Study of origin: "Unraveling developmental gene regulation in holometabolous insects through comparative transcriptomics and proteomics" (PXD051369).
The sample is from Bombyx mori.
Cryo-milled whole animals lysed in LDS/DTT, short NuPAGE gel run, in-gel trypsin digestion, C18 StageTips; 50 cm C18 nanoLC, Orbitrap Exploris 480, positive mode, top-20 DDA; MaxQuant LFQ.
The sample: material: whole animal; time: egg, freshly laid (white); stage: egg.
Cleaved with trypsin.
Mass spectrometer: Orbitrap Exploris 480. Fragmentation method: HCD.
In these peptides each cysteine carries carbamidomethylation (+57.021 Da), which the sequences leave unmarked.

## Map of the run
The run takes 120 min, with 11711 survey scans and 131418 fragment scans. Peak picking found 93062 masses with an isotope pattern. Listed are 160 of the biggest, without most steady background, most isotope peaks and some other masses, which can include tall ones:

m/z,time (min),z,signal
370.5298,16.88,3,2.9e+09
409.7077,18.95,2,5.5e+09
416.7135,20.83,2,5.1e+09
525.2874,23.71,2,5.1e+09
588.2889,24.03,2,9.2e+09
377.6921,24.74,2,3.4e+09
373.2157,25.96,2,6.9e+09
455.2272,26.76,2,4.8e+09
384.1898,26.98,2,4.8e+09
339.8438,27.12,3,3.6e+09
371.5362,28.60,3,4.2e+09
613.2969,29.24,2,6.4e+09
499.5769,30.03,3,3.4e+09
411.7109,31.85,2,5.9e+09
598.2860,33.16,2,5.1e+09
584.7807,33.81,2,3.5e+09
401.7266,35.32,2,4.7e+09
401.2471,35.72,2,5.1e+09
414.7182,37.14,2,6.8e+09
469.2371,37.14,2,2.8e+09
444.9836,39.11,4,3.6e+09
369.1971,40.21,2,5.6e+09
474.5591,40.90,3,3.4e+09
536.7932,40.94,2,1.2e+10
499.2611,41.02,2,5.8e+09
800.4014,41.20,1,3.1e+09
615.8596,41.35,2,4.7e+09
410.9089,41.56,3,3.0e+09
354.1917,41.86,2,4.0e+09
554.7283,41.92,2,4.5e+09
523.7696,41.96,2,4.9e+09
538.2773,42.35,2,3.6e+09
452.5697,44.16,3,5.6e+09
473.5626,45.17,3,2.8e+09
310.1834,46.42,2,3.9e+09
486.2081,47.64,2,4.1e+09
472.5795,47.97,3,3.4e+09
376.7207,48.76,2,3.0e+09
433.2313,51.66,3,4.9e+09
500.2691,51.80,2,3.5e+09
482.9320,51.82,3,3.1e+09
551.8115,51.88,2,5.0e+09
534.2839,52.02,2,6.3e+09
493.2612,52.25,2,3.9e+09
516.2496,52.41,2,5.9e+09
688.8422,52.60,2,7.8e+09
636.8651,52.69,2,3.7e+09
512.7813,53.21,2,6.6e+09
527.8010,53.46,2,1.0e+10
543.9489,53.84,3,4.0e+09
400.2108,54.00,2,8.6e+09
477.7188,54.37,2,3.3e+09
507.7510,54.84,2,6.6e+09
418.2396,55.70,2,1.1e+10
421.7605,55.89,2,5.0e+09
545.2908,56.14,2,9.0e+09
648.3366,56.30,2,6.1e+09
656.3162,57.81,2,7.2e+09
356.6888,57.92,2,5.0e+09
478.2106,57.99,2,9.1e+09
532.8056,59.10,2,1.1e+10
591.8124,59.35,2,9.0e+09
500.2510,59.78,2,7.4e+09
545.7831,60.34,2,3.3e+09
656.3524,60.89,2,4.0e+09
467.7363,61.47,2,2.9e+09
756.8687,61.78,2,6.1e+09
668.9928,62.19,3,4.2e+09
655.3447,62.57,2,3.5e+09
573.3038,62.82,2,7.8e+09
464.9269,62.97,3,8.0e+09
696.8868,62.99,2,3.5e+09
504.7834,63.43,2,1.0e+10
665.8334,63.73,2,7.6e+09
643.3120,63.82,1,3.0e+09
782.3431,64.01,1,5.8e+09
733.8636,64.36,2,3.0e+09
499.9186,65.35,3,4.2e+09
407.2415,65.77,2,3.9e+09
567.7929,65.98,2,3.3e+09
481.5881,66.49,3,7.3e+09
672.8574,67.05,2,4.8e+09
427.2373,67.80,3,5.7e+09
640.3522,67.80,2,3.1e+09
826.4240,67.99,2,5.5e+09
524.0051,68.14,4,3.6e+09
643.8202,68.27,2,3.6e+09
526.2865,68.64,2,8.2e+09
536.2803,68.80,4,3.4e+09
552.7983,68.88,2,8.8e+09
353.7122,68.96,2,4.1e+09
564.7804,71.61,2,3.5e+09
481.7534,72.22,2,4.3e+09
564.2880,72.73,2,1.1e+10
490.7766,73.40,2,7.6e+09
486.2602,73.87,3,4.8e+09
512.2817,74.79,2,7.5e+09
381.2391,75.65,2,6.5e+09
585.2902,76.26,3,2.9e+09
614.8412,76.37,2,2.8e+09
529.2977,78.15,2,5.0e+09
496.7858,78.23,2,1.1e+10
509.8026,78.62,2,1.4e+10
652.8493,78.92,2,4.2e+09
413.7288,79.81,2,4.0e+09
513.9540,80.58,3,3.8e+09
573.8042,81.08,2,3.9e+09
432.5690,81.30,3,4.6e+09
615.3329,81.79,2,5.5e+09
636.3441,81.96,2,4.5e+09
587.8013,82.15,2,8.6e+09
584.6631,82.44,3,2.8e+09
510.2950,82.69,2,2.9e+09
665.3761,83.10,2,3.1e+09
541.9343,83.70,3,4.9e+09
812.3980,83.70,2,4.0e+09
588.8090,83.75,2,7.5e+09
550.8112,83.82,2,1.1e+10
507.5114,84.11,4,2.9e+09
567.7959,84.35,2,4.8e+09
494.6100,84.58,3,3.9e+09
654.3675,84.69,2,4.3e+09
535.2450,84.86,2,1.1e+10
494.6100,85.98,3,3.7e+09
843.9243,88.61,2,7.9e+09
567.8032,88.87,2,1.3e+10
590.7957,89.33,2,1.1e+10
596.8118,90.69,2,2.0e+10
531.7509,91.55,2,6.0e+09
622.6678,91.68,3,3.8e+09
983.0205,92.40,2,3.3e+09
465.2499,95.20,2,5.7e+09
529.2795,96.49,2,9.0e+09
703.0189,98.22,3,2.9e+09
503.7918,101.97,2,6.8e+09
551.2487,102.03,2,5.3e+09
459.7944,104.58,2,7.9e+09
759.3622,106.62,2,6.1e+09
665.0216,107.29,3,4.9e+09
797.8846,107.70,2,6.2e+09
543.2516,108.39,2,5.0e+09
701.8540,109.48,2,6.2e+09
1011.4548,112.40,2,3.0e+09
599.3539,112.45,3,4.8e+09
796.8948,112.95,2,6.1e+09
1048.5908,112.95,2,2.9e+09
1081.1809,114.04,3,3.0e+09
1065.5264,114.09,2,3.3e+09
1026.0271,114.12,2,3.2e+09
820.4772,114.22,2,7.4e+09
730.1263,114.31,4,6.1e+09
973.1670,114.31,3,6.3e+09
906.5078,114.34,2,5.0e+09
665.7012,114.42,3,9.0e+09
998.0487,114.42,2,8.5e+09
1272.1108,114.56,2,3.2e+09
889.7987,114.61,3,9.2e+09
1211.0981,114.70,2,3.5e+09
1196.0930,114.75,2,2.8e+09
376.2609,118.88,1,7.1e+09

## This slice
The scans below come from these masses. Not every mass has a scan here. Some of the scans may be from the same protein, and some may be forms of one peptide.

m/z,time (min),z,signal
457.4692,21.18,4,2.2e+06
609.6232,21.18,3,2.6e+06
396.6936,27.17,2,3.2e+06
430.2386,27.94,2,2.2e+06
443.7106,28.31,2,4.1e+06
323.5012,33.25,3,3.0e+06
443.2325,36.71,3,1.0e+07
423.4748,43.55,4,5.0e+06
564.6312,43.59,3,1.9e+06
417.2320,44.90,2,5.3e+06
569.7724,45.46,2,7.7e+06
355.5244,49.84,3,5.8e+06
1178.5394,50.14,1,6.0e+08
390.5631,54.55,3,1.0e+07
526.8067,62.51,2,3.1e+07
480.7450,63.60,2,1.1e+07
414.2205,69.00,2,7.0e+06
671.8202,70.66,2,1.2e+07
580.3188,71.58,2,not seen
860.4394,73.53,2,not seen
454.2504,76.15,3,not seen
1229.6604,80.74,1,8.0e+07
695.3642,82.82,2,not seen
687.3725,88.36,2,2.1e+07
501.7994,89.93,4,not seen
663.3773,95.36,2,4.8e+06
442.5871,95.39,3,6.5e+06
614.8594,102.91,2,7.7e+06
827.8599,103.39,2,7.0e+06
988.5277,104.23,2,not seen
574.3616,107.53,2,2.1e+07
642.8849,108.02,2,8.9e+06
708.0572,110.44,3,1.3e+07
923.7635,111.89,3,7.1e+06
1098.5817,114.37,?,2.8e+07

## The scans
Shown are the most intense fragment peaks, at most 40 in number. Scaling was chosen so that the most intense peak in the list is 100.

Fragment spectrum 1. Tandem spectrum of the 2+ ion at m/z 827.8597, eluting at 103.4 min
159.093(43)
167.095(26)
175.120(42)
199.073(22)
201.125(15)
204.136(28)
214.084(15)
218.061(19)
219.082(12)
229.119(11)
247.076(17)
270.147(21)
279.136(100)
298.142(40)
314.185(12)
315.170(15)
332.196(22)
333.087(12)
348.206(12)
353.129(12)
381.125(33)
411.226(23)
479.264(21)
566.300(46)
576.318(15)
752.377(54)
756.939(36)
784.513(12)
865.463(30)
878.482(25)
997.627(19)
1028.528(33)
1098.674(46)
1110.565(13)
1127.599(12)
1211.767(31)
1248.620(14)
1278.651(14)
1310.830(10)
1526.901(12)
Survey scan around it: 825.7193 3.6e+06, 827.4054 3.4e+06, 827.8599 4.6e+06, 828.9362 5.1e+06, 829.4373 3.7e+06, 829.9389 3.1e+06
Top candidate: MDCGYYIWSFQGK
Match confidence: near certain
Source protein: Eukaryotic translation initiation factor 3 subunit B (eIF3-S9, Q1HDZ5)
Assigned peaks: [(204.136, "y2 +GK"), (332.196, "y3 +Q"), (479.264, "y4 +F"), (566.300, "y5 +S"), (752.377, "y6 +W"), (865.463, "y7 +I"), (1028.528, "y8 +Y"), (1248.620, "y10 +GY"), (247.076, "b2 +MD"), (314.185, "y3-H2O"), (315.170, "y3-NH3"), (219.082, "a2"), (333.087, "DCG internal"), (381.125, "CGY internal"), (159.093, "imm W")]

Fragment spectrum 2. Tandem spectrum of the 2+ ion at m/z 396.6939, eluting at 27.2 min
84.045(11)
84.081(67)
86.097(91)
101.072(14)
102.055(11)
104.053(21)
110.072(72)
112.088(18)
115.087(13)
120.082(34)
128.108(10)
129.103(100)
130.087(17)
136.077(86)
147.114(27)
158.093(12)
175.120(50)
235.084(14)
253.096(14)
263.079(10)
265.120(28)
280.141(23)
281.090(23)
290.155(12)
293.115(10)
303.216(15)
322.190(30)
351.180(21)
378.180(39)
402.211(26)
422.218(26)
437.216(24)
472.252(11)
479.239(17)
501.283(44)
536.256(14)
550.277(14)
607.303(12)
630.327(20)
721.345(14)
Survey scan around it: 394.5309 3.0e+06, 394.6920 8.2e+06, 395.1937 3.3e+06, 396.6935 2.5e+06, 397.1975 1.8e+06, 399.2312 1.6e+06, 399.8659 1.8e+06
Top candidate: QGGNFGGR
Match confidence: likely
Source protein: RNA helicase (100101216, A5JPM0), if the peptide is right
Assigned peaks: [(175.120, "y1 +R"), (550.277, "y5"), (607.303, "y6 +G"), (101.072, "a1"), (158.093, "a2"), (84.045, "imm Q-NH3"), (112.088, "imm R-NH3"), (120.082, "imm F")]

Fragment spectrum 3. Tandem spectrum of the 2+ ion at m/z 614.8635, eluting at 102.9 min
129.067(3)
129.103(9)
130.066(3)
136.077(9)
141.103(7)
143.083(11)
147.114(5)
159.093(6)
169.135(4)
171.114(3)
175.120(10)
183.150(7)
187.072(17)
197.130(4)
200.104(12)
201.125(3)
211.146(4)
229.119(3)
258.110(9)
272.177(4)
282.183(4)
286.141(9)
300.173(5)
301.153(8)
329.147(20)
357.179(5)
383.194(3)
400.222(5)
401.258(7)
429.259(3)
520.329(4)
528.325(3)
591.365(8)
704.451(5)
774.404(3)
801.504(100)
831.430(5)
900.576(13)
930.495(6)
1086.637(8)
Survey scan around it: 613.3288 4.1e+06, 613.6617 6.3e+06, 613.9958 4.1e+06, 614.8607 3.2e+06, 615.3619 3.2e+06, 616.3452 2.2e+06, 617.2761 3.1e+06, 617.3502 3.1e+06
Top candidate: AAGEVPLAFVVR
Match confidence: very likely
Source protein: Luciferin 4-monooxygenase (101735849, A0A8R2R2D4)
Assigned peaks: [(175.120, "y1 +R"), (520.329, "y4 +FVV"), (591.365, "y5 +A"), (704.451, "y6 +L"), (801.504, "y7 +P"), (401.258, "y7²⁺"), (900.576, "y8 +V"), (1086.637, "y10 +GE"), (143.083, "b2 +AA"), (200.104, "b3 +G"), (329.147, "b4 +E"), (301.153, "a4"), (129.067, "AG internal"), (169.135, "VP-CO internal"), (183.150, "PL-CO internal"), (187.072, "GE internal"), (197.130, "VP internal"), (201.125, "EV-CO internal"), (211.146, "PL internal"), (229.119, "EV internal"), (258.110, "AGE internal"), (282.183, "PLA internal"), (286.141, "GEV internal"), (357.179, "AGEV internal"), (383.194, "GEVP internal"), (528.325, "PLAFV internal")]

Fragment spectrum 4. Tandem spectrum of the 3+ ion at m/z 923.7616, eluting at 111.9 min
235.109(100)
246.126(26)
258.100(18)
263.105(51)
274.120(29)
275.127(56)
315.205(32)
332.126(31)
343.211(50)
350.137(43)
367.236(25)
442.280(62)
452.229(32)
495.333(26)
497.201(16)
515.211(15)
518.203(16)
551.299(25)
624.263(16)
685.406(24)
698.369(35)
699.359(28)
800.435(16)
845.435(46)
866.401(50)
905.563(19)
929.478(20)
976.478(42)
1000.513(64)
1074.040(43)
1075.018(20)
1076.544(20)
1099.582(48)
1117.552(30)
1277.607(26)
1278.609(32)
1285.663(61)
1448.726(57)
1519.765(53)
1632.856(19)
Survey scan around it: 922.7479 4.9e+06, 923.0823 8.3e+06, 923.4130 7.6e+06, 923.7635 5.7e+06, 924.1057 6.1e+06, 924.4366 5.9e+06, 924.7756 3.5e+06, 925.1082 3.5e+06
Top candidate: DFSWSPSDNTLAYWVAEDKDVPAR
Match confidence: very likely
Source protein: Eukaryotic translation initiation factor 3 subunit B (eIF3-S9, Q1HDZ5)
Assigned peaks: [(343.211, "y3 +PAR"), (442.280, "y4 +V"), (685.406, "y6 +KD"), (800.435, "y7 +D"), (929.478, "y8 +E"), (1000.513, "y9 +A"), (1099.582, "y10 +V"), (1285.663, "y11 +W"), (1448.726, "y12 +Y"), (1519.765, "y13 +A"), (1632.856, "y14 +L"), (1074.040, "y19²⁺"), (1117.552, "y20²⁺ +S"), (263.105, "b2 +DF"), (350.137, "b3 +S"), (332.126, "b3-H2O"), (518.203, "b4-H2O"), (235.109, "a2"), (246.126, "SW-CO internal"), (274.120, "SW internal"), (515.211, "PSDNT internal")]
Probable second peptide in the scan: HHWYLEPSM[Oxidation]YESDVMFFVYNR, 3+, precursor 922.75. Ions: b2 275.127, y3 452.229, y4 551.299, y5 698.369, y6 845.435, b6 866.401, y7 976.478, y10 1277.607

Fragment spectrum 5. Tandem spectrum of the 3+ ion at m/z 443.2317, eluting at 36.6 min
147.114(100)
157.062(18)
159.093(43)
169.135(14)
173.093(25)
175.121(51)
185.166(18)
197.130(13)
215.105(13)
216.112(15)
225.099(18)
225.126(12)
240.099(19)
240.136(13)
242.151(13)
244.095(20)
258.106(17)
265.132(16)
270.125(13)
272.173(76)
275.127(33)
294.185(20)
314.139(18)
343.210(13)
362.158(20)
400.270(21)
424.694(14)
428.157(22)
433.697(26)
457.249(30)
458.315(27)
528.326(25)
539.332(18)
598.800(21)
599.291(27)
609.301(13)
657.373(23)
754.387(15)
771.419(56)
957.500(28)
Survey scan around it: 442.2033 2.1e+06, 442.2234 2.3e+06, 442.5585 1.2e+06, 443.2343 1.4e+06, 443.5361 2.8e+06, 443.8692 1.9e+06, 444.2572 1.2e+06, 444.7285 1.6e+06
Top candidate: IQEWNEQKPR
Match confidence: near certain
Source protein: Eukaryotic translation initiation factor 3 subunit B (eIF3-S9, Q1HDZ5)
Assigned peaks: [(175.121, "y1 +R"), (272.173, "y2 +P"), (400.270, "y3 +K"), (528.326, "y4 +Q"), (657.373, "y5 +E"), (771.419, "y6 +N"), (957.500, "y7 +W"), (242.151, "b2 +IQ"), (754.387, "y6-NH3"), (598.800, "y9-H2O²⁺"), (599.291, "y9-NH3²⁺"), (225.126, "b2-NH3"), (244.095, "NE internal"), (159.093, "imm W")]

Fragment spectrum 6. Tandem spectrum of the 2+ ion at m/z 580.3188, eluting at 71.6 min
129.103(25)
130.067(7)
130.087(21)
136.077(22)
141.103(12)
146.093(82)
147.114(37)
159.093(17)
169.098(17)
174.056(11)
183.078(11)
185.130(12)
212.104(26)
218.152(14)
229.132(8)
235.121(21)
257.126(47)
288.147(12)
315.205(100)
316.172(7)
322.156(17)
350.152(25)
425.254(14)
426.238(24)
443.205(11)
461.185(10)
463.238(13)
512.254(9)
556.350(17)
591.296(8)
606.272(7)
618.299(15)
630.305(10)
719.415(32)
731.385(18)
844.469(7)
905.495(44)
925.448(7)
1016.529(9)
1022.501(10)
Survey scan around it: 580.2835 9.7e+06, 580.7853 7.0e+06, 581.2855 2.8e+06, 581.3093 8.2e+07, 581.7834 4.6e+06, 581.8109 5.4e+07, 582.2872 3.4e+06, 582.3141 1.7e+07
Top candidate: IAMILSGAGGNR
Match confidence: very likely
Source protein: Transmembrane BAX inhibitor motif-containing protein 5 (693078, Q2F5I3)
Assigned peaks: [(618.299, "y7"), (731.385, "y8 +L"), (844.469, "y9 +I"), (185.130, "b2 +IA"), (316.172, "b3 +M")]

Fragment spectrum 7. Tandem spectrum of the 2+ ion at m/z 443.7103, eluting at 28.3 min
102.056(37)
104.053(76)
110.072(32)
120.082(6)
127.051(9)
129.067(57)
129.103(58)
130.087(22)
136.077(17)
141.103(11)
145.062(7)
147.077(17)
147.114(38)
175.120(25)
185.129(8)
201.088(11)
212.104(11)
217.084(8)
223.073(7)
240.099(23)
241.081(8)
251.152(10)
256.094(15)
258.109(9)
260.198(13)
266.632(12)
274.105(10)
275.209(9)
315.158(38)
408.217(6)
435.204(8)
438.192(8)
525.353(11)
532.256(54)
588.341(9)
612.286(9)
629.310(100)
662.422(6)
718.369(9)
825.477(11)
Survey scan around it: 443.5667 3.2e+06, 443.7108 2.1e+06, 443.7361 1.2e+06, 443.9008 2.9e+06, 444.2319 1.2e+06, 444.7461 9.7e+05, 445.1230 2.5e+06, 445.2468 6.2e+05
Top candidate: EQPPMER
Match confidence: likely
Source protein: Sorting nexin (A0A8R2AW52), if the peptide is right
Assigned peaks: [(175.120, "y1 +R"), (435.204, "y3 +ME"), (532.256, "y4 +P"), (266.632, "y4²⁺"), (629.310, "y5 +P"), (315.158, "y5²⁺"), (258.109, "b2 +EQ"), (612.286, "y5-NH3"), (240.099, "b2-H2O"), (241.081, "b2-NH3"), (102.056, "a1"), (104.053, "imm M")]

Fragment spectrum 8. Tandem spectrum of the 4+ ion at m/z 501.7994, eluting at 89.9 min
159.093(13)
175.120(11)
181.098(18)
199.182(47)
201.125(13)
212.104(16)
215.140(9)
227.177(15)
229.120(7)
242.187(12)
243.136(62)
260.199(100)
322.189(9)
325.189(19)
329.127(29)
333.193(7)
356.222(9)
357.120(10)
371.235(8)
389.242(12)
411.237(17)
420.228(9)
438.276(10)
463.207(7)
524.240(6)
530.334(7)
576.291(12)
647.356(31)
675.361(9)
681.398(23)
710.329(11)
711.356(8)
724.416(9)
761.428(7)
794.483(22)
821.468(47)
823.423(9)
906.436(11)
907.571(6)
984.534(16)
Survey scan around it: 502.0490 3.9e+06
Top candidate: ILDLKPNIIYPGHGNIVK
Match confidence: very likely
Source protein: Beta-lactamase-like protein 2 homolog (A0A8R2DLQ9)
Assigned peaks: [(530.334, "y5"), (724.416, "y7 +GH"), (821.468, "y8 +P"), (411.237, "y8²⁺"), (984.534, "y9 +Y"), (227.177, "b2 +IL"), (794.483, "b7"), (907.571, "b8 +I"), (199.182, "a2"), (325.189, "PNI internal"), (438.276, "PNII internal"), (463.207, "PGHGN internal"), (576.291, "PGHGNI internal")]

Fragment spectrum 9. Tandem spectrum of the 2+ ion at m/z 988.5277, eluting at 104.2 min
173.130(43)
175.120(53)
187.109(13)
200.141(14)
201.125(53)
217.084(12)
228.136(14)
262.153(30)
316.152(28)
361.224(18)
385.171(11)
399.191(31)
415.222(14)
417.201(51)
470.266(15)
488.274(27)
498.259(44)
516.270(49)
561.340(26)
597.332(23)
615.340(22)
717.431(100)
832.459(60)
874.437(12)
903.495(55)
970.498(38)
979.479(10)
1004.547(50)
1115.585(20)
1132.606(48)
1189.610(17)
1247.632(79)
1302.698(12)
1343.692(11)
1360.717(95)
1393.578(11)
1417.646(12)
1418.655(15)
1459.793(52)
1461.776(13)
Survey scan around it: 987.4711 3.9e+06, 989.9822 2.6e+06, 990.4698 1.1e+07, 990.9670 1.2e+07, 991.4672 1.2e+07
Top candidate: SLTDVVLDQTAN[Deamidated]GVSLVSR with an M+1 precursor
Match confidence: very likely
Source protein: Serpin-5 (692688, Q6Q2D5)
Assigned peaks: [(175.120, "y1 +R"), (262.153, "y2 +S"), (361.224, "y3 +V"), (561.340, "y5 +SL"), (717.431, "y7 +GV"), (832.459, "y8 +N[Deamidated]"), (903.495, "y9 +A"), (1004.547, "y10 +T"), (1132.606, "y11 +Q"), (1247.632, "y12 +D"), (1360.717, "y13 +L"), (1459.793, "y14 +V"), (201.125, "b2 +SL"), (417.201, "b4 +TD"), (516.270, "b5 +V"), (615.340, "b6 +V"), (1115.585, "y11-NH3"), (1343.692, "y13-NH3"), (399.191, "b4-H2O"), (498.259, "b5-H2O"), (597.332, "b6-H2O"), (173.130, "a2"), (488.274, "a5"), (187.109, "VS internal"), (217.084, "TD internal"), (316.152, "TDV internal"), (415.222, "TDVV internal")]

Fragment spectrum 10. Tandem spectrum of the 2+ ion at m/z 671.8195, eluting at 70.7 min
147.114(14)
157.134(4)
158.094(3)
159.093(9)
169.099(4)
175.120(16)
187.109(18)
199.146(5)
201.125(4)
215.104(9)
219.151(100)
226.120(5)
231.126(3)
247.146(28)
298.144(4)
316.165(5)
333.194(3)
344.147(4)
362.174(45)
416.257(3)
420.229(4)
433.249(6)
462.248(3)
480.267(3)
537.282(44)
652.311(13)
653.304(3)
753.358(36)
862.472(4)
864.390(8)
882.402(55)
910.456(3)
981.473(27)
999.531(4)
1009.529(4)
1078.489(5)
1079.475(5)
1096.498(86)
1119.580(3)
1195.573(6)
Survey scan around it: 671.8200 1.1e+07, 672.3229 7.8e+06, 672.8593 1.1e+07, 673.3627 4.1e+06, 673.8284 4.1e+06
Top candidate: FVDVETDGGTFR
Match confidence: near certain
Source protein: Protein phosphatase methylesterase 1 (A0A8R2QWZ4)
Assigned peaks: [(175.120, "y1 +R"), (537.282, "y5"), (652.311, "y6 +D"), (753.358, "y7 +T"), (882.402, "y8 +E"), (981.473, "y9 +V"), (1096.498, "y10 +D"), (1195.573, "y11 +V"), (247.146, "b2 +FV"), (362.174, "b3 +D"), (158.094, "y1-NH3"), (462.248, "y4-H2O"), (864.390, "y8-H2O"), (1078.489, "y10-H2O"), (1079.475, "y10-NH3"), (219.151, "a2"), (187.109, "VD-CO internal"), (215.104, "VD internal"), (344.147, "DVE internal")]

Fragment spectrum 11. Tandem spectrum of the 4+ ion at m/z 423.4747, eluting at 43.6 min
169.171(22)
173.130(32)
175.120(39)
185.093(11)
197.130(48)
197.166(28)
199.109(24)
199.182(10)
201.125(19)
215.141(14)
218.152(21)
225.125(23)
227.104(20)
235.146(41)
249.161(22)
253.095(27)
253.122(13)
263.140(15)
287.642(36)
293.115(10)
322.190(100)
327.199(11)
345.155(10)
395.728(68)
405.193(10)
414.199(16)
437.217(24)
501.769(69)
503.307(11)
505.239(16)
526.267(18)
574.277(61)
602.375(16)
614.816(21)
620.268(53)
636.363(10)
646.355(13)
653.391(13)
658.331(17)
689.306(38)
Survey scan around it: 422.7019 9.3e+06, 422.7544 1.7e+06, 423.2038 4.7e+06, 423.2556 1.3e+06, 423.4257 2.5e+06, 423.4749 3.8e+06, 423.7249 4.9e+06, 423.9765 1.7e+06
Top candidate: VYLSPEPDHPQRPR
Match confidence: near certain
Source protein: Protein phosphatase methylesterase 1 (A0A8R2QWZ4)
Assigned peaks: [(175.120, "y1 +R"), (653.391, "y5"), (327.199, "y5²⁺"), (395.728, "y6²⁺ +H"), (501.769, "y8²⁺ +PD"), (614.816, "y10²⁺ +PE"), (658.331, "y11²⁺ +S"), (263.140, "b2 +VY"), (636.363, "y5-NH3"), (235.146, "a2")]

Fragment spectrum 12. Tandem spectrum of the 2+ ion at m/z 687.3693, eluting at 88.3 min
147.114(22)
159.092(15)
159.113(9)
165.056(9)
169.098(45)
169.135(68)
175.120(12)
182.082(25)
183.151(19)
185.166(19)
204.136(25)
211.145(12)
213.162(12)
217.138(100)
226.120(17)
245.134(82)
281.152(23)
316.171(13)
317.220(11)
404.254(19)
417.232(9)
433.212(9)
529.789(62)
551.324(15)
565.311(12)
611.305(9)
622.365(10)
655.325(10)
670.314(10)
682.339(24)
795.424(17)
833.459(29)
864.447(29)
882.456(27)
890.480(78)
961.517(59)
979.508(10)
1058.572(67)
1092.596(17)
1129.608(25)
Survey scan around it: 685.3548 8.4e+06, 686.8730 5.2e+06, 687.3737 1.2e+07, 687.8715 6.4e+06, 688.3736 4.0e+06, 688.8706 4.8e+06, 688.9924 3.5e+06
Top candidate: LMAPAGPNAFSLGK
Match confidence: near certain
Source protein: Transmembrane BAX inhibitor motif-containing protein 5 (693078, Q2F5I3)
Assigned peaks: [(147.114, "y1 +K"), (204.136, "y2 +G"), (317.220, "y3 +L"), (404.254, "y4 +S"), (551.324, "y5 +F"), (622.365, "y6 +A"), (833.459, "y8 +PN"), (417.232, "y8²⁺"), (890.480, "y9 +G"), (961.517, "y10 +A"), (1058.572, "y11 +P"), (529.789, "y11²⁺"), (1129.608, "y12 +A"), (565.311, "y12²⁺"), (245.134, "b2 +LM"), (316.171, "b3 +A"), (217.138, "a2"), (169.098, "AP internal"), (226.120, "PAG internal")]

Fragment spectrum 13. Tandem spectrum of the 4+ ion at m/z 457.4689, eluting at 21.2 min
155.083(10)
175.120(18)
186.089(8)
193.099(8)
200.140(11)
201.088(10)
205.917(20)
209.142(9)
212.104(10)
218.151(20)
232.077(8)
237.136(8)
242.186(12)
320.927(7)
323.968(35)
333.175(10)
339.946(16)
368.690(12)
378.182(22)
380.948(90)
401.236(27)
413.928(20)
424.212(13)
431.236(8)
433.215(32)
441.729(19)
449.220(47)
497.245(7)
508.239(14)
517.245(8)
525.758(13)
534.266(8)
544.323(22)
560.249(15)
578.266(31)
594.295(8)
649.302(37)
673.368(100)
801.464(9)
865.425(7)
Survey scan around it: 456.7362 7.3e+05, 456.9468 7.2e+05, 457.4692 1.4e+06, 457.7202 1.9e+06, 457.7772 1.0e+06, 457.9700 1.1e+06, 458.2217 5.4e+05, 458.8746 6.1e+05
Top candidate: NKDVHAAEQGQAEACAK
Match confidence: near certain
Source protein: Sorting nexin (A0A8R2AW52)
Assigned peaks: [(218.151, "y2 +AK"), (378.182, "y3 +C"), (449.220, "y4 +A"), (578.266, "y5 +E"), (649.302, "y6 +A"), (594.295, "b5"), (333.175, "b6²⁺ +A"), (368.690, "b7²⁺ +A"), (865.425, "b8 +E"), (433.215, "b8²⁺"), (497.245, "b9²⁺ +Q"), (525.758, "b10²⁺ +G"), (200.140, "y2-H2O"), (560.249, "y5-H2O"), (424.212, "b8-H2O²⁺"), (517.245, "b10-NH3²⁺")]

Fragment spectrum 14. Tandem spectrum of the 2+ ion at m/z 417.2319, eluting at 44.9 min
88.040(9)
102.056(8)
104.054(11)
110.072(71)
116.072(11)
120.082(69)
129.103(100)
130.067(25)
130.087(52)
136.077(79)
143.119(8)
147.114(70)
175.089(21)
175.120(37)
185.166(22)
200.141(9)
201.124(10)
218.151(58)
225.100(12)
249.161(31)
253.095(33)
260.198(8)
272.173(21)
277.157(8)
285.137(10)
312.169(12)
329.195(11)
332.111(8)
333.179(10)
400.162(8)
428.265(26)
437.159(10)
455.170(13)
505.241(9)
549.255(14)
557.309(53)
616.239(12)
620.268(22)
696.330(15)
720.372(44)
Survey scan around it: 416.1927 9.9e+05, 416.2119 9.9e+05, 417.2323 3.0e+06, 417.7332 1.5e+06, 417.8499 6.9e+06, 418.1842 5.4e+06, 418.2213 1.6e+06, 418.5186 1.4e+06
Top candidate: IYEVGPR
Match confidence: near certain
Source protein: hydroxymethylglutaryl-CoA lyase (692821, Q2F685)
Assigned peaks: [(175.120, "y1 +R"), (272.173, "y2 +P"), (329.195, "y3 +G"), (428.265, "y4 +V"), (557.309, "y5 +E"), (720.372, "y6 +Y"), (277.157, "b2 +IY"), (312.169, "y3-NH3"), (249.161, "a2"), (102.056, "imm E"), (136.077, "imm Y")]

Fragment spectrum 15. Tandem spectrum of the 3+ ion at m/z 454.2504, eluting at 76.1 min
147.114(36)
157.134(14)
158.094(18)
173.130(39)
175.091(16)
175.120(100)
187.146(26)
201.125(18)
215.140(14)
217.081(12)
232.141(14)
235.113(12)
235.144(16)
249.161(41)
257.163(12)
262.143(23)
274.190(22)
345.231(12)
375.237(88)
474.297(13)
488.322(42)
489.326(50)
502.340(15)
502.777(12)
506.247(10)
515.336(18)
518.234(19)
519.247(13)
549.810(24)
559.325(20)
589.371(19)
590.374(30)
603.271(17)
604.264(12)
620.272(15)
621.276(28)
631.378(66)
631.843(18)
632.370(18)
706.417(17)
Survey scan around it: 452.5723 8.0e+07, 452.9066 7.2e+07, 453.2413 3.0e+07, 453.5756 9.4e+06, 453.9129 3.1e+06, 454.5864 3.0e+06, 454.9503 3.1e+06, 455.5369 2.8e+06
Top candidate: MSRPMLEGLVAR with an M+1 precursor
Match confidence: toss-up
Source protein: MPN domain-containing protein (A0A8R2AGE5), if the peptide is right
Assigned peaks: [(175.120, "y1 +R"), (345.231, "y3 +VA"), (515.336, "y5 +GL"), (603.271, "b5"), (158.094, "y1-NH3")]

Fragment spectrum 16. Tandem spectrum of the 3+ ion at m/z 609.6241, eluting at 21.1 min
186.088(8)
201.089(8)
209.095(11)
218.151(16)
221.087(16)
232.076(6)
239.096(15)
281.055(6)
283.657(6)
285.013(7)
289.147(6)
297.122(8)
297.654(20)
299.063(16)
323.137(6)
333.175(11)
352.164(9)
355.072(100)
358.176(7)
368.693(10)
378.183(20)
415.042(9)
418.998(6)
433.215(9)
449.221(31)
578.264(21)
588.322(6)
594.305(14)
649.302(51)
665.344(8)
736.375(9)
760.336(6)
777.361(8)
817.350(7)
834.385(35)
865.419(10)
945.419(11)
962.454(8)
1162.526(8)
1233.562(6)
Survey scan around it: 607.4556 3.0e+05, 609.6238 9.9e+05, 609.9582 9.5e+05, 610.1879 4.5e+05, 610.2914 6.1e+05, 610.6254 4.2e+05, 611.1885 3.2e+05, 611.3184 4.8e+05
Same neutral mass as scan 13, in a different charge state and at about the same time. The peaks in common include that scan's b7²⁺, b8, b8²⁺, y2, y3, y4, y5 and y6.
Top candidate: NKDVHAAEQGQAEACAK
Match confidence: near certain
Source protein: Sorting nexin (A0A8R2AW52)
Assigned peaks: [(218.151, "y2 +AK"), (378.183, "y3 +C"), (449.221, "y4 +A"), (578.264, "y5 +E"), (649.302, "y6 +A"), (777.361, "y7 +Q"), (834.385, "y8 +G"), (962.454, "y9 +Q"), (1162.526, "y11 +AE"), (1233.562, "y12 +A"), (358.176, "b3 +NKD"), (594.305, "b5 +VH"), (297.654, "b5²⁺"), (665.344, "b6 +A"), (333.175, "b6²⁺"), (736.375, "b7 +A"), (368.693, "b7²⁺"), (865.419, "b8 +E"), (433.215, "b8²⁺"), (760.336, "y7-NH3"), (817.350, "y8-NH3"), (945.419, "y9-NH3"), (186.088, "QG internal"), (201.089, "AE internal"), (232.076, "AC internal"), (352.164, "DVH internal")]

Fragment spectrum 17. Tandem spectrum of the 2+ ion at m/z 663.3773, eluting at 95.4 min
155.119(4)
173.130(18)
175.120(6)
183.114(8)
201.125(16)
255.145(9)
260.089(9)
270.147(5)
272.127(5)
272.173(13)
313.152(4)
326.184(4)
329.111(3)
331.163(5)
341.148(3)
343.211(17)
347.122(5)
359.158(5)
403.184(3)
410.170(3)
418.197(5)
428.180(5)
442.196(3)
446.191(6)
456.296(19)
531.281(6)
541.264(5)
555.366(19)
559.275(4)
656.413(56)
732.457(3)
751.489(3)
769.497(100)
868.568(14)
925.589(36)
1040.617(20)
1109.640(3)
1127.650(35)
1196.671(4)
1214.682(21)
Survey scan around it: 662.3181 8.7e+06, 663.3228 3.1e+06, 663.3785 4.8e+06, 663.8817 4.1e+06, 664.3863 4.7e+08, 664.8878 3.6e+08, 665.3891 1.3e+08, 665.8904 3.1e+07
Top candidate: YSMLVILPHPR
Match confidence: likely
Next best: DIGPHRPLPAPR, long shot
Different peptides fit this precursor.
Source protein: Serpin-5 (692688, Q6Q2D5), if the peptide is right
Assigned peaks, assuming the first: [(175.120, "y1 +R"), (272.173, "y2 +P"), (732.457, "y6"), (255.145, "y2-NH3")]

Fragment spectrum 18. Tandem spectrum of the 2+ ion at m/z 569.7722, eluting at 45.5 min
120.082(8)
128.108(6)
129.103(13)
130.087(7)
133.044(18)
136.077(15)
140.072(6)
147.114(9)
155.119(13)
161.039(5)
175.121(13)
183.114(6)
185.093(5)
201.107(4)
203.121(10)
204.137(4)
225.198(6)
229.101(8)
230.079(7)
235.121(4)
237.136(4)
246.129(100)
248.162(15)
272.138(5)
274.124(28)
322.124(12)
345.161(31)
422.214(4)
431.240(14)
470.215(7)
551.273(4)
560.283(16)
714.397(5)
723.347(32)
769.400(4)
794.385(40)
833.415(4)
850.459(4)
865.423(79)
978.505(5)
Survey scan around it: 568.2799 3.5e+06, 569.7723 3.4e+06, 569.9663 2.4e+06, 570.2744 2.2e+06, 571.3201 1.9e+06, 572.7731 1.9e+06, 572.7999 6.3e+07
Top candidate: CLAAYEAANR
Match confidence: near certain
Source protein: Sorting nexin (A0A8R2AW52)
Assigned peaks: [(175.121, "y1 +R"), (431.240, "y4 +AAN"), (560.283, "y5 +E"), (723.347, "y6 +Y"), (794.385, "y7 +A"), (865.423, "y8 +A"), (978.505, "y9 +L"), (274.124, "b2 +CL"), (345.161, "b3 +A"), (272.138, "y2-NH3"), (133.044, "a1"), (246.129, "a2"), (136.077, "imm Y")]

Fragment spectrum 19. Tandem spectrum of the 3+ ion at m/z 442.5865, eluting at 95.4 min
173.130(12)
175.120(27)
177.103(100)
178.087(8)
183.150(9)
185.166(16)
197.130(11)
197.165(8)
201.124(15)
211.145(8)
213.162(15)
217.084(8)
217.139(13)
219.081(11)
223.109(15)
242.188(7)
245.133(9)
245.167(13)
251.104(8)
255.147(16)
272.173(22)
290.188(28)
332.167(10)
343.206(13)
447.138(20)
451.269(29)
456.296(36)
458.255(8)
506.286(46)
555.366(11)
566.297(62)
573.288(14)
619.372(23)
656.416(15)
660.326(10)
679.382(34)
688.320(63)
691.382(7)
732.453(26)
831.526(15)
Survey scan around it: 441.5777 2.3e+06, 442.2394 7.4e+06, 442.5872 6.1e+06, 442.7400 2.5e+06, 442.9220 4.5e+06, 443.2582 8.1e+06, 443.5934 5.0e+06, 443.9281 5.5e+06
Top candidate: YSMLVILPHPR
Match confidence: near certain
Source protein: Serpin-5 (692688, Q6Q2D5)
Assigned peaks: [(175.120, "y1 +R"), (272.173, "y2 +P"), (506.286, "y4 +PH"), (619.372, "y5 +L"), (732.453, "y6 +I"), (831.526, "y7 +V"), (251.104, "b2 +YS"), (255.147, "y2-NH3"), (245.133, "y4-NH3²⁺"), (223.109, "a2"), (332.167, "SML internal")]

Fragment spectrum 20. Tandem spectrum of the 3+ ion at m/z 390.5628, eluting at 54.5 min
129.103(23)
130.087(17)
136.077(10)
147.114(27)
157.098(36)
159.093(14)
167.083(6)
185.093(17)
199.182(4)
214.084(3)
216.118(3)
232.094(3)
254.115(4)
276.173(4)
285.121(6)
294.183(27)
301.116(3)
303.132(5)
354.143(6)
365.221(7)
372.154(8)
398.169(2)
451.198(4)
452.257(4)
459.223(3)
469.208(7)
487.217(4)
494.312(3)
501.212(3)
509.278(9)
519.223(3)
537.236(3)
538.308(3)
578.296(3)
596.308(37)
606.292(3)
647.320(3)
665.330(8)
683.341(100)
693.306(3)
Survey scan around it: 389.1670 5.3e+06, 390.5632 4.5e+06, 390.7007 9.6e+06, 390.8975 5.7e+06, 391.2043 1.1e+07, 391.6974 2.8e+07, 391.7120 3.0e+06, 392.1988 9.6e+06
Top candidate: LIYSGAAPLHK
Match confidence: toss-up
Source protein: Luciferin 4-monooxygenase (101735849, A0A8R2R2D4), if the peptide is right
Assigned peaks: [(147.114, "y1 +K"), (494.312, "y4 +PLH"), (129.103, "y1-H2O"), (130.087, "y1-NH3"), (199.182, "a2"), (136.077, "imm Y")]

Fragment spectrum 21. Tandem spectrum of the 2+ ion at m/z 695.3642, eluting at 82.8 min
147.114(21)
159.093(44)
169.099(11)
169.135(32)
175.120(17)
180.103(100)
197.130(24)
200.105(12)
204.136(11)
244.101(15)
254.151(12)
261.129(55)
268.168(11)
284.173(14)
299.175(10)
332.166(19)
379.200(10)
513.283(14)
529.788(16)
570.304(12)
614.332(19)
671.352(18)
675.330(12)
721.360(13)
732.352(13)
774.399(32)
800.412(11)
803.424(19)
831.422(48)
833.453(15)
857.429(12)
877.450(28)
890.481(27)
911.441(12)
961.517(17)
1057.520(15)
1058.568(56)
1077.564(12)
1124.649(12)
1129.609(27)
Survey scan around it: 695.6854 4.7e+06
Relative to scan 12, this peptide measures about 15.99 Da heavier. Shared peaks include scan 12's y1, y2, y8, y9, y10, y11, y11²⁺ and y12. Shifted by that mass: that scan's b2 to 261.129, b3 to 332.166.
Top candidate: LM[Oxidation]APAGPNAFSLGK
Match confidence: near certain
Source protein: Transmembrane BAX inhibitor motif-containing protein 5 (693078, Q2F5I3)
Assigned peaks: [(147.114, "y1 +K"), (204.136, "y2 +G"), (833.453, "y8"), (890.481, "y9 +G"), (961.517, "y10 +A"), (1058.568, "y11 +P"), (529.788, "y11²⁺"), (1129.609, "y12 +A"), (261.129, "b2 +LM[Oxidation]"), (332.166, "b3 +A"), (197.130, "b2-CH4SO"), (268.168, "b3-CH4SO")]

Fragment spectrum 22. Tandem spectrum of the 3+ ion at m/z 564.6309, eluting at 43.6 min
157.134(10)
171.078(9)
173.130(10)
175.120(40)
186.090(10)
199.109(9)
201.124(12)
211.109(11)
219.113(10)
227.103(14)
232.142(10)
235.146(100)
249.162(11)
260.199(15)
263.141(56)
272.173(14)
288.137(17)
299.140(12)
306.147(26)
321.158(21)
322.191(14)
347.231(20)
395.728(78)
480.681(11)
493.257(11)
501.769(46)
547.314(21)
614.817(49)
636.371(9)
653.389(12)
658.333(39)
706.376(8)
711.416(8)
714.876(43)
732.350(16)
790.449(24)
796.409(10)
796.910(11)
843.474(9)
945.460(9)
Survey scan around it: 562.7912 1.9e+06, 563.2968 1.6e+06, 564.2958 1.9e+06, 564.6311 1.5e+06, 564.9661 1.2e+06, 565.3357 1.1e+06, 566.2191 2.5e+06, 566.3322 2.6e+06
Top candidate: VYLSPEPDHPQRPR with an M+1 precursor
Match confidence: near certain
Source protein: Protein phosphatase methylesterase 1 (A0A8R2QWZ4)
Assigned peaks: [(175.120, "y1 +R"), (272.173, "y2 +P"), (653.389, "y5 +PQR"), (790.449, "y6 +H"), (395.728, "y6²⁺"), (501.769, "y8²⁺ +PD"), (614.817, "y10²⁺ +PE"), (658.333, "y11²⁺ +S"), (714.876, "y12²⁺ +L"), (796.409, "y13²⁺ +Y"), (263.141, "b2 +VY"), (493.257, "y8-NH3²⁺"), (235.146, "a2"), (173.130, "LS-CO internal"), (199.109, "PE-CO internal"), (201.124, "LS internal"), (227.103, "PE internal"), (796.910, "y13²⁺ iso1")]

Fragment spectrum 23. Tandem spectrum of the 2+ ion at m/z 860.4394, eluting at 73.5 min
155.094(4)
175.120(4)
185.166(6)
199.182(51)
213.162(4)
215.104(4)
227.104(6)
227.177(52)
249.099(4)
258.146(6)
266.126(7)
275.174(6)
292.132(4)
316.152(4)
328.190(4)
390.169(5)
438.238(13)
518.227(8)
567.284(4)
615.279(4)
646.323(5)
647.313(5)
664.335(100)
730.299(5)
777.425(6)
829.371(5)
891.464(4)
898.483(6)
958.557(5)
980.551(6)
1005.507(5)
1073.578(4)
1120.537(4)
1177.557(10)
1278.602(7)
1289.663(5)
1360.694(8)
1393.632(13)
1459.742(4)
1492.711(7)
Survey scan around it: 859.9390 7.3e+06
Top candidate: ILVDTGDNNIPEYQK with an M+1 precursor
Match confidence: near certain
Source protein: Beta-lactamase-like protein 2 homolog (A0A8R2DLQ9)
Assigned peaks: [(275.174, "y2 +QK"), (438.238, "y3 +Y"), (567.284, "y4 +E"), (664.335, "y5 +P"), (777.425, "y6 +I"), (891.464, "y7 +N"), (1005.507, "y8 +N"), (1120.537, "y9 +D"), (1177.557, "y10 +G"), (1278.602, "y11 +T"), (1393.632, "y12 +D"), (1492.711, "y13 +V"), (227.177, "b2 +IL"), (258.146, "y2-NH3"), (646.323, "y5-H2O"), (647.313, "y5-NH3"), (199.182, "a2"), (185.166, "LV-CO internal"), (213.162, "LV internal"), (215.104, "VD internal"), (227.104, "PE internal"), (292.132, "YQ internal"), (316.152, "VDT internal"), (328.190, "LVD internal"), (390.169, "PEY internal"), (518.227, "PEYQ internal")]

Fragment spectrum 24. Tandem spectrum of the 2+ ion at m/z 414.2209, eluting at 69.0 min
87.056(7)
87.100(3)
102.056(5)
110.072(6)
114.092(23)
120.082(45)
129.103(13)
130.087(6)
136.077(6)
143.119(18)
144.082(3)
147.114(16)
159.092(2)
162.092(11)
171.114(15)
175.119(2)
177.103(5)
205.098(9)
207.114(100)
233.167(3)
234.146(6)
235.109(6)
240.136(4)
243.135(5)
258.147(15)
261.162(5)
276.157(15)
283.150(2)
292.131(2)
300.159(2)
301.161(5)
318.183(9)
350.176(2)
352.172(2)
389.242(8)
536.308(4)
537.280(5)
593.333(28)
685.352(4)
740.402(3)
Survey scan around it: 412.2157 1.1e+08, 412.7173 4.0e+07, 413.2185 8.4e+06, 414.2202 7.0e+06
Top candidate: SFGFIEK
Match confidence: near certain
Source protein: Luciferin 4-monooxygenase (101735849, A0A8R2R2D4)
Assigned peaks: [(147.114, "y1 +K"), (276.157, "y2 +E"), (389.242, "y3 +I"), (536.308, "y4 +F"), (593.333, "y5 +G"), (740.402, "y6 +F"), (235.109, "b2 +SF"), (292.131, "b3 +G"), (129.103, "y1-H2O"), (130.087, "y1-NH3"), (258.147, "y2-H2O"), (207.114, "a2"), (177.103, "FG-CO internal"), (205.098, "FG internal"), (233.167, "FI-CO internal"), (243.135, "IE internal"), (261.162, "FI internal"), (318.183, "GFI internal"), (102.056, "imm E"), (120.082, "imm F")]

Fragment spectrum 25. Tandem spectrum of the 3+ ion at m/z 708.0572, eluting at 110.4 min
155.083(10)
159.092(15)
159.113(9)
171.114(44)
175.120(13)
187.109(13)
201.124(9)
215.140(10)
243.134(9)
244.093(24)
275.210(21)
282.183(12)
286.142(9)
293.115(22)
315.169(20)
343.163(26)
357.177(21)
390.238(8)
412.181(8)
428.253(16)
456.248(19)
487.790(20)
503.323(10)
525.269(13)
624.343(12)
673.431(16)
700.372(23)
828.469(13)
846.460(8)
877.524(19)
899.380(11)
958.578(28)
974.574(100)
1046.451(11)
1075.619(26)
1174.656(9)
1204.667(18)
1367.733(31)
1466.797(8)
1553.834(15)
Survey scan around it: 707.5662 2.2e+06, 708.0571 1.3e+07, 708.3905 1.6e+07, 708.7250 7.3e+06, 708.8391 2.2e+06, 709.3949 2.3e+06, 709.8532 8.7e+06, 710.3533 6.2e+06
Top candidate: IGADVLSVYETPGFGLLDKK
Match confidence: near certain
Source protein: Eukaryotic translation initiation factor 3 subunit B (eIF3-S9, Q1HDZ5)
Assigned peaks: [(275.210, "y2 +KK"), (390.238, "y3 +D"), (503.323, "y4 +L"), (673.431, "y6 +GL"), (877.524, "y8 +GF"), (974.574, "y9 +P"), (487.790, "y9²⁺"), (1075.619, "y10 +T"), (1204.667, "y11 +E"), (1367.733, "y12 +Y"), (1466.797, "y13 +V"), (1553.834, "y14 +S"), (171.114, "b2 +IG"), (357.177, "b4 +AD"), (456.248, "b5 +V"), (187.109, "y3-NH3²⁺"), (428.253, "a5"), (155.083, "PG internal"), (201.124, "LS internal"), (244.093, "GAD internal"), (286.142, "ADV internal"), (293.115, "YE internal"), (343.163, "GADV internal")]

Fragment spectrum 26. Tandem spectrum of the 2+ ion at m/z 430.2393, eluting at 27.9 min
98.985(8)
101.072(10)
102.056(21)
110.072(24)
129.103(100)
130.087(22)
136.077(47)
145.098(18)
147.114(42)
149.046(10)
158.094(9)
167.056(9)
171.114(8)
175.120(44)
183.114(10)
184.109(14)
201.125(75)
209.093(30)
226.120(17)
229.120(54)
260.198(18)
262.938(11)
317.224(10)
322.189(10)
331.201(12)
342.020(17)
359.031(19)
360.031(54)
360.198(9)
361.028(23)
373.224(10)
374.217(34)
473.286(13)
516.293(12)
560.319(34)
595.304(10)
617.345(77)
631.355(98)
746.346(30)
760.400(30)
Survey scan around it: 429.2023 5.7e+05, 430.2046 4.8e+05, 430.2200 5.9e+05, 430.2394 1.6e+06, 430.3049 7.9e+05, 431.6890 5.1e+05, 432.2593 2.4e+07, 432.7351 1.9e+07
Top candidate: VEASVGAAR
Match confidence: near certain
Source protein: Uncharacterized protein (A0A8R2HRA7)
Assigned peaks: [(175.120, "y1 +R"), (374.217, "y4 +GAA"), (473.286, "y5 +V"), (560.319, "y6 +S"), (631.355, "y7 +A"), (760.400, "y8 +E"), (229.120, "b2 +VE"), (158.094, "y1-NH3"), (201.125, "a2"), (102.056, "imm E")]

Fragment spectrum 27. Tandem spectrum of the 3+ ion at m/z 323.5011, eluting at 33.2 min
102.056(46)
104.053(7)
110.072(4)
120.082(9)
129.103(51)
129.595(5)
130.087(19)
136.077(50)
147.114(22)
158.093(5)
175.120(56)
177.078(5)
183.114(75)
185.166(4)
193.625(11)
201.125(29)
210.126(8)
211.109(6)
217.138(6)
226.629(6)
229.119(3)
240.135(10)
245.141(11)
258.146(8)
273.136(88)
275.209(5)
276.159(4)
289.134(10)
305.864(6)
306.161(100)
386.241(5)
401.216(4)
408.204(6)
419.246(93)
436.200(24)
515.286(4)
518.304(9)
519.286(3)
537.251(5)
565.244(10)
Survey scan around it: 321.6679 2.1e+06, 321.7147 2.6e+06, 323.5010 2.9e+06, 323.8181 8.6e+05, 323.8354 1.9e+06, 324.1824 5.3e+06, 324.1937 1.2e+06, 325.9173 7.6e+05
Top candidate: KEYEMLR
Match confidence: likely
Next best: KEYELMR, long shot
Two adjacent residues could be the other way round.
Source protein: E3 ubiquitin protein ligase (A0A8R2HRW8), if the peptide is right
Assigned peaks, assuming the first: [(175.120, "y1 +R"), (419.246, "y3 +ML"), (210.126, "y3²⁺"), (258.146, "b2 +KE"), (211.109, "b3²⁺ +Y"), (158.093, "y1-NH3"), (240.135, "b2-H2O"), (102.056, "imm E"), (104.053, "imm M"), (136.077, "imm Y")]

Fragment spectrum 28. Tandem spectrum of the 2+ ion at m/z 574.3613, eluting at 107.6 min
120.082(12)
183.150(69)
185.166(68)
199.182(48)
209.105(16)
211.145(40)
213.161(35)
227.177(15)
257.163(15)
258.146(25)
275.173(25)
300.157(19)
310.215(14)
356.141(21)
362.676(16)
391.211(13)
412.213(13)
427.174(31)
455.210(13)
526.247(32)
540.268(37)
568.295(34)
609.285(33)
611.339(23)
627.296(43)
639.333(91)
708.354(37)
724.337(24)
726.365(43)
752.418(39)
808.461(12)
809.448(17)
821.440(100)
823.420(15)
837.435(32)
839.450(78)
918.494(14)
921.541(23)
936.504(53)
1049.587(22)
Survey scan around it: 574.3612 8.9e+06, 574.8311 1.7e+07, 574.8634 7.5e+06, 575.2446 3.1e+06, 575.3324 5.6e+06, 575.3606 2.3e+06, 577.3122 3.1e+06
Top candidate: LILTNVISFK
Match confidence: toss-up
Source protein: Serpin-5 (692688, Q6Q2D5), if the peptide is right
Assigned peaks: [(808.461, "y7"), (921.541, "y8 +L"), (227.177, "b2 +LI"), (199.182, "a2"), (120.082, "imm F")]

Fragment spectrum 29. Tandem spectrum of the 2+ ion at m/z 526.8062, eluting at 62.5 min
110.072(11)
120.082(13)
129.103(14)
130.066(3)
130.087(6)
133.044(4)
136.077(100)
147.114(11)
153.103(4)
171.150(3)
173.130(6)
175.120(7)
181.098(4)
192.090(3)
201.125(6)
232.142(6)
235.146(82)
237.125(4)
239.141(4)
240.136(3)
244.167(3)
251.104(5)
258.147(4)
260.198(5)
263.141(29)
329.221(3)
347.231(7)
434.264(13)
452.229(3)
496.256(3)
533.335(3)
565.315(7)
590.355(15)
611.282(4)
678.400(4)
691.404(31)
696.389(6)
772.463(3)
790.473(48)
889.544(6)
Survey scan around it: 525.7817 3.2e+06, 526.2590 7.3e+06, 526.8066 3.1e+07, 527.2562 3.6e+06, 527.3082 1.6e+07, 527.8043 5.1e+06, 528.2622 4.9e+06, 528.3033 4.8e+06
Top candidate: YVVTGVSSLK
Match confidence: near certain
Source protein: Eukaryotic translation initiation factor 3 subunit B (eIF3-S9, Q1HDZ5)
Assigned peaks: [(147.114, "y1 +K"), (260.198, "y2 +L"), (347.231, "y3 +S"), (434.264, "y4 +S"), (533.335, "y5 +V"), (590.355, "y6 +G"), (691.404, "y7 +T"), (790.473, "y8 +V"), (889.544, "y9 +V"), (263.141, "b2 +YV"), (129.103, "y1-H2O"), (130.087, "y1-NH3"), (329.221, "y3-H2O"), (772.463, "y8-H2O"), (235.146, "a2"), (173.130, "VT-CO internal"), (201.125, "VT internal"), (240.136, "VTG-H2O internal"), (258.147, "VTG internal"), (136.077, "imm Y")]
Probable second peptide in the scan: HSSLADCQIINYR, 3+, precursor 526.26. Ions: y1 175.120, y3 452.229, b5 496.256, y4 565.315, b6 611.282, y5 678.400

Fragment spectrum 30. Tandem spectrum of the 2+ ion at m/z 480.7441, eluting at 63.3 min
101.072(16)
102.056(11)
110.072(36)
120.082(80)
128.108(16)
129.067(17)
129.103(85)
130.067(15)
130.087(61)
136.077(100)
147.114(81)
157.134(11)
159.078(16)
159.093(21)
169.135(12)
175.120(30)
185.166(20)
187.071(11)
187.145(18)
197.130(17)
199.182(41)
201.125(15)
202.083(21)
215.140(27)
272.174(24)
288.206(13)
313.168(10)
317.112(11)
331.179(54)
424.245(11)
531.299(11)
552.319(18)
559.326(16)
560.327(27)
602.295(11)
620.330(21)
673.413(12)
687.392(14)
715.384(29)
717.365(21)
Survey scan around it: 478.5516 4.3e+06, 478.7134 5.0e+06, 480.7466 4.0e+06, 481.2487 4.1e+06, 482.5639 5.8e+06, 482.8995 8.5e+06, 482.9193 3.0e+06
Top candidate: no confident match

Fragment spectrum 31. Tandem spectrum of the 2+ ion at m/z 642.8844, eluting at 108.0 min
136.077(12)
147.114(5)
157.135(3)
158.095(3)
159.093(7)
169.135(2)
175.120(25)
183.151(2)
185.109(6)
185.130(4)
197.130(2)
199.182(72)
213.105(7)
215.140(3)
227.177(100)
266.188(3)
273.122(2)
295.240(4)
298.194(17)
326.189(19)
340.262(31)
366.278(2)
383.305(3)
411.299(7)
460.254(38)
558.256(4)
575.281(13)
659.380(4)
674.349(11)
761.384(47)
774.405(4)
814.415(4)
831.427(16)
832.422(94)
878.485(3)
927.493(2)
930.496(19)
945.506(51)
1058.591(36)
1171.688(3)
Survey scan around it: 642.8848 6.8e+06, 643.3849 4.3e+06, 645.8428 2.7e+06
Top candidate: LLLLASVDGLDR
Match confidence: near certain
Source protein: Protein phosphatase methylesterase 1 (A0A8R2QWZ4)
Assigned peaks: [(175.120, "y1 +R"), (460.254, "y4 +GLD"), (575.281, "y5 +D"), (674.349, "y6 +V"), (761.384, "y7 +S"), (832.422, "y8 +A"), (945.506, "y9 +L"), (1058.591, "y10 +L"), (227.177, "b2 +LL"), (340.262, "b3 +L"), (158.095, "y1-NH3"), (273.122, "y2-NH3"), (558.256, "y5-NH3"), (814.415, "y8-H2O"), (927.493, "y9-H2O"), (199.182, "a2"), (157.135, "LA-CO internal"), (185.130, "LA internal"), (411.299, "LLLA internal")]

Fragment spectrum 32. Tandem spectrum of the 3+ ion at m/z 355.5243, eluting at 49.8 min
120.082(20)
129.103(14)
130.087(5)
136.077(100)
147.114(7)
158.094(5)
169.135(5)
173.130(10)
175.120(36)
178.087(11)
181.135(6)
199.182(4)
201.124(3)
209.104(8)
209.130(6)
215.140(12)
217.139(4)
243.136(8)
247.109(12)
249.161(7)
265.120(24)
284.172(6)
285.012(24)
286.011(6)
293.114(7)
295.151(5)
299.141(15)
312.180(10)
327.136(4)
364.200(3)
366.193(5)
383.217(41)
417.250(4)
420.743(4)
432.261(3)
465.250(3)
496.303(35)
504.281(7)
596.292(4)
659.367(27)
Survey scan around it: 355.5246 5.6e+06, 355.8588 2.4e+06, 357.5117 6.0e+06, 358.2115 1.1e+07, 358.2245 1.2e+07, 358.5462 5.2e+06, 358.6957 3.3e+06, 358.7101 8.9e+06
Top candidate: IEYYIAHR
Match confidence: near certain
Source protein: Beta-lactamase-like protein 2 homolog (A0A8R2DLQ9)
Assigned peaks: [(175.120, "y1 +R"), (312.180, "y2 +H"), (383.217, "y3 +A"), (496.303, "y4 +I"), (659.367, "y5 +Y"), (243.136, "b2 +IE"), (158.094, "y1-NH3"), (295.151, "y2-NH3"), (366.193, "y3-NH3"), (215.140, "a2"), (209.104, "AH internal"), (265.120, "EY-CO internal"), (293.114, "EY internal"), (299.141, "YY-CO internal"), (327.136, "YY internal"), (136.077, "imm Y")]

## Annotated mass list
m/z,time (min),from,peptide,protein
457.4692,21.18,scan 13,NKDVHAAEQGQAEACAK,Sorting nexin (A0A8R2AW52)
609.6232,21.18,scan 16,NKDVHAAEQGQAEACAK,Sorting nexin (A0A8R2AW52)
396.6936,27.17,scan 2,QGGNFGGR (uncertain),"RNA helicase (A5JPM0), if the peptide is right"
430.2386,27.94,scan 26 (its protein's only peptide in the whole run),VEASVGAAR,Uncharacterized protein (A0A8R2HRA7) (rests on one peptide)
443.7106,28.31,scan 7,EQPPMER (uncertain),"Sorting nexin (A0A8R2AW52), if the peptide is right"
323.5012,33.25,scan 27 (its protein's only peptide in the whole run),KEYEMLR (uncertain),"E3 ubiquitin protein ligase (A0A8R2HRW8), if the peptide is right (rests on one peptide)"
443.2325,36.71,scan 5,IQEWNEQKPR,eIF3-S9
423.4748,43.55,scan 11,VYLSPEPDHPQRPR,Protein phosphatase methylesterase 1 (A0A8R2QWZ4)
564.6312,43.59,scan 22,VYLSPEPDHPQRPR with an M+1 precursor,Protein phosphatase methylesterase 1 (A0A8R2QWZ4)
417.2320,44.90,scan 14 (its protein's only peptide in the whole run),IYEVGPR,hydroxymethylglutaryl-CoA lyase (Q2F685) (rests on one peptide)
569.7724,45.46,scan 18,CLAAYEAANR,Sorting nexin (A0A8R2AW52)
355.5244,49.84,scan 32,IEYYIAHR,Beta-lactamase-like protein 2 homolog (A0A8R2DLQ9)
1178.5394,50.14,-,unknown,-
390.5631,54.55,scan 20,LIYSGAAPLHK (uncertain),"Luciferin 4-monooxygenase (A0A8R2R2D4), if the peptide is right"
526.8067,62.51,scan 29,YVVTGVSSLK,eIF3-S9
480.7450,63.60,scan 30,unknown,-
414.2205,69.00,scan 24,SFGFIEK,Luciferin 4-monooxygenase (A0A8R2R2D4)
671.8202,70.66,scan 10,FVDVETDGGTFR,Protein phosphatase methylesterase 1 (A0A8R2QWZ4)
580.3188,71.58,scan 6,IAMILSGAGGNR,Transmembrane BAX inhibitor motif-containing protein 5 (Q2F5I3)
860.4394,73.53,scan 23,ILVDTGDNNIPEYQK with an M+1 precursor,Beta-lactamase-like protein 2 homolog (A0A8R2DLQ9)
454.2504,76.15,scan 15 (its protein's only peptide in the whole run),MSRPMLEGLVAR with an M+1 precursor (only a guess),"MPN domain-containing protein (A0A8R2AGE5), if the peptide is right (rests on one peptide)"
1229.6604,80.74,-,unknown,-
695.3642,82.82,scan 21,LM[Oxidation]APAGPNAFSLGK,Transmembrane BAX inhibitor motif-containing protein 5 (Q2F5I3)
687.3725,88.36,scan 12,LMAPAGPNAFSLGK,Transmembrane BAX inhibitor motif-containing protein 5 (Q2F5I3)
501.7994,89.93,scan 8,ILDLKPNIIYPGHGNIVK,Beta-lactamase-like protein 2 homolog (A0A8R2DLQ9)
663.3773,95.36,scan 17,YSMLVILPHPR (uncertain),"Serpin-5 (Q6Q2D5), if the peptide is right"
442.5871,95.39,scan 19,YSMLVILPHPR,Serpin-5 (Q6Q2D5)
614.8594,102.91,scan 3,AAGEVPLAFVVR,Luciferin 4-monooxygenase (A0A8R2R2D4)
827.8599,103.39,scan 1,MDCGYYIWSFQGK,eIF3-S9
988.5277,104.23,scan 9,SLTDVVLDQTAN[Deamidated]GVSLVSR with an M+1 precursor,Serpin-5 (Q6Q2D5)
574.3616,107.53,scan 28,LILTNVISFK (uncertain),"Serpin-5 (Q6Q2D5), if the peptide is right"
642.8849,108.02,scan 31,LLLLASVDGLDR,Protein phosphatase methylesterase 1 (A0A8R2QWZ4)
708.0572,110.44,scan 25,IGADVLSVYETPGFGLLDKK,eIF3-S9
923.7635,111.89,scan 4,DFSWSPSDNTLAYWVAEDKDVPAR,eIF3-S9
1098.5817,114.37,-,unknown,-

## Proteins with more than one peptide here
- Scans 1, 4, 5, 25 and 29: 5 peptides of Eukaryotic translation initiation factor 3 subunit B (eIF3-S9, Q1HDZ5). These scans cover residues 317-336, 345-368, 549-558, 561-573 and 649-658 of its 695 residues.
- Scans 3 and 24: 2 peptides of Luciferin 4-monooxygenase (101735849, A0A8R2R2D4). These scans cover residues 139-145 and 467-478 of its 537 residues. Scan 20 may belong here too.
- Scans 6, 12 and 21: 2 peptides of Transmembrane BAX inhibitor motif-containing protein 5 (693078, Q2F5I3). These scans cover residues 56-69 and 318-329 of its 331 residues.
- Scans 8, 23 and 32: 3 peptides of Beta-lactamase-like protein 2 homolog (A0A8R2DLQ9). These scans cover residues 43-57, 186-203 and 209-216 of its 294 residues.
- Scans 9 and 19: 2 peptides of Serpin-5 (692688, Q6Q2D5). These scans cover residues 88-106 and 241-251 of its 395 residues. Scans 17 and 28 may belong here too.
- Scans 10, 11, 22 and 31: 3 peptides of Protein phosphatase methylesterase 1 (A0A8R2QWZ4). These scans cover residues 49-74 and 356-367 of its 430 residues.
- Scans 13, 16 and 18: 2 peptides of Sorting nexin (A0A8R2AW52). These scans cover residues 332-341 and 350-366 of its 422 residues. Scan 7 may belong here too.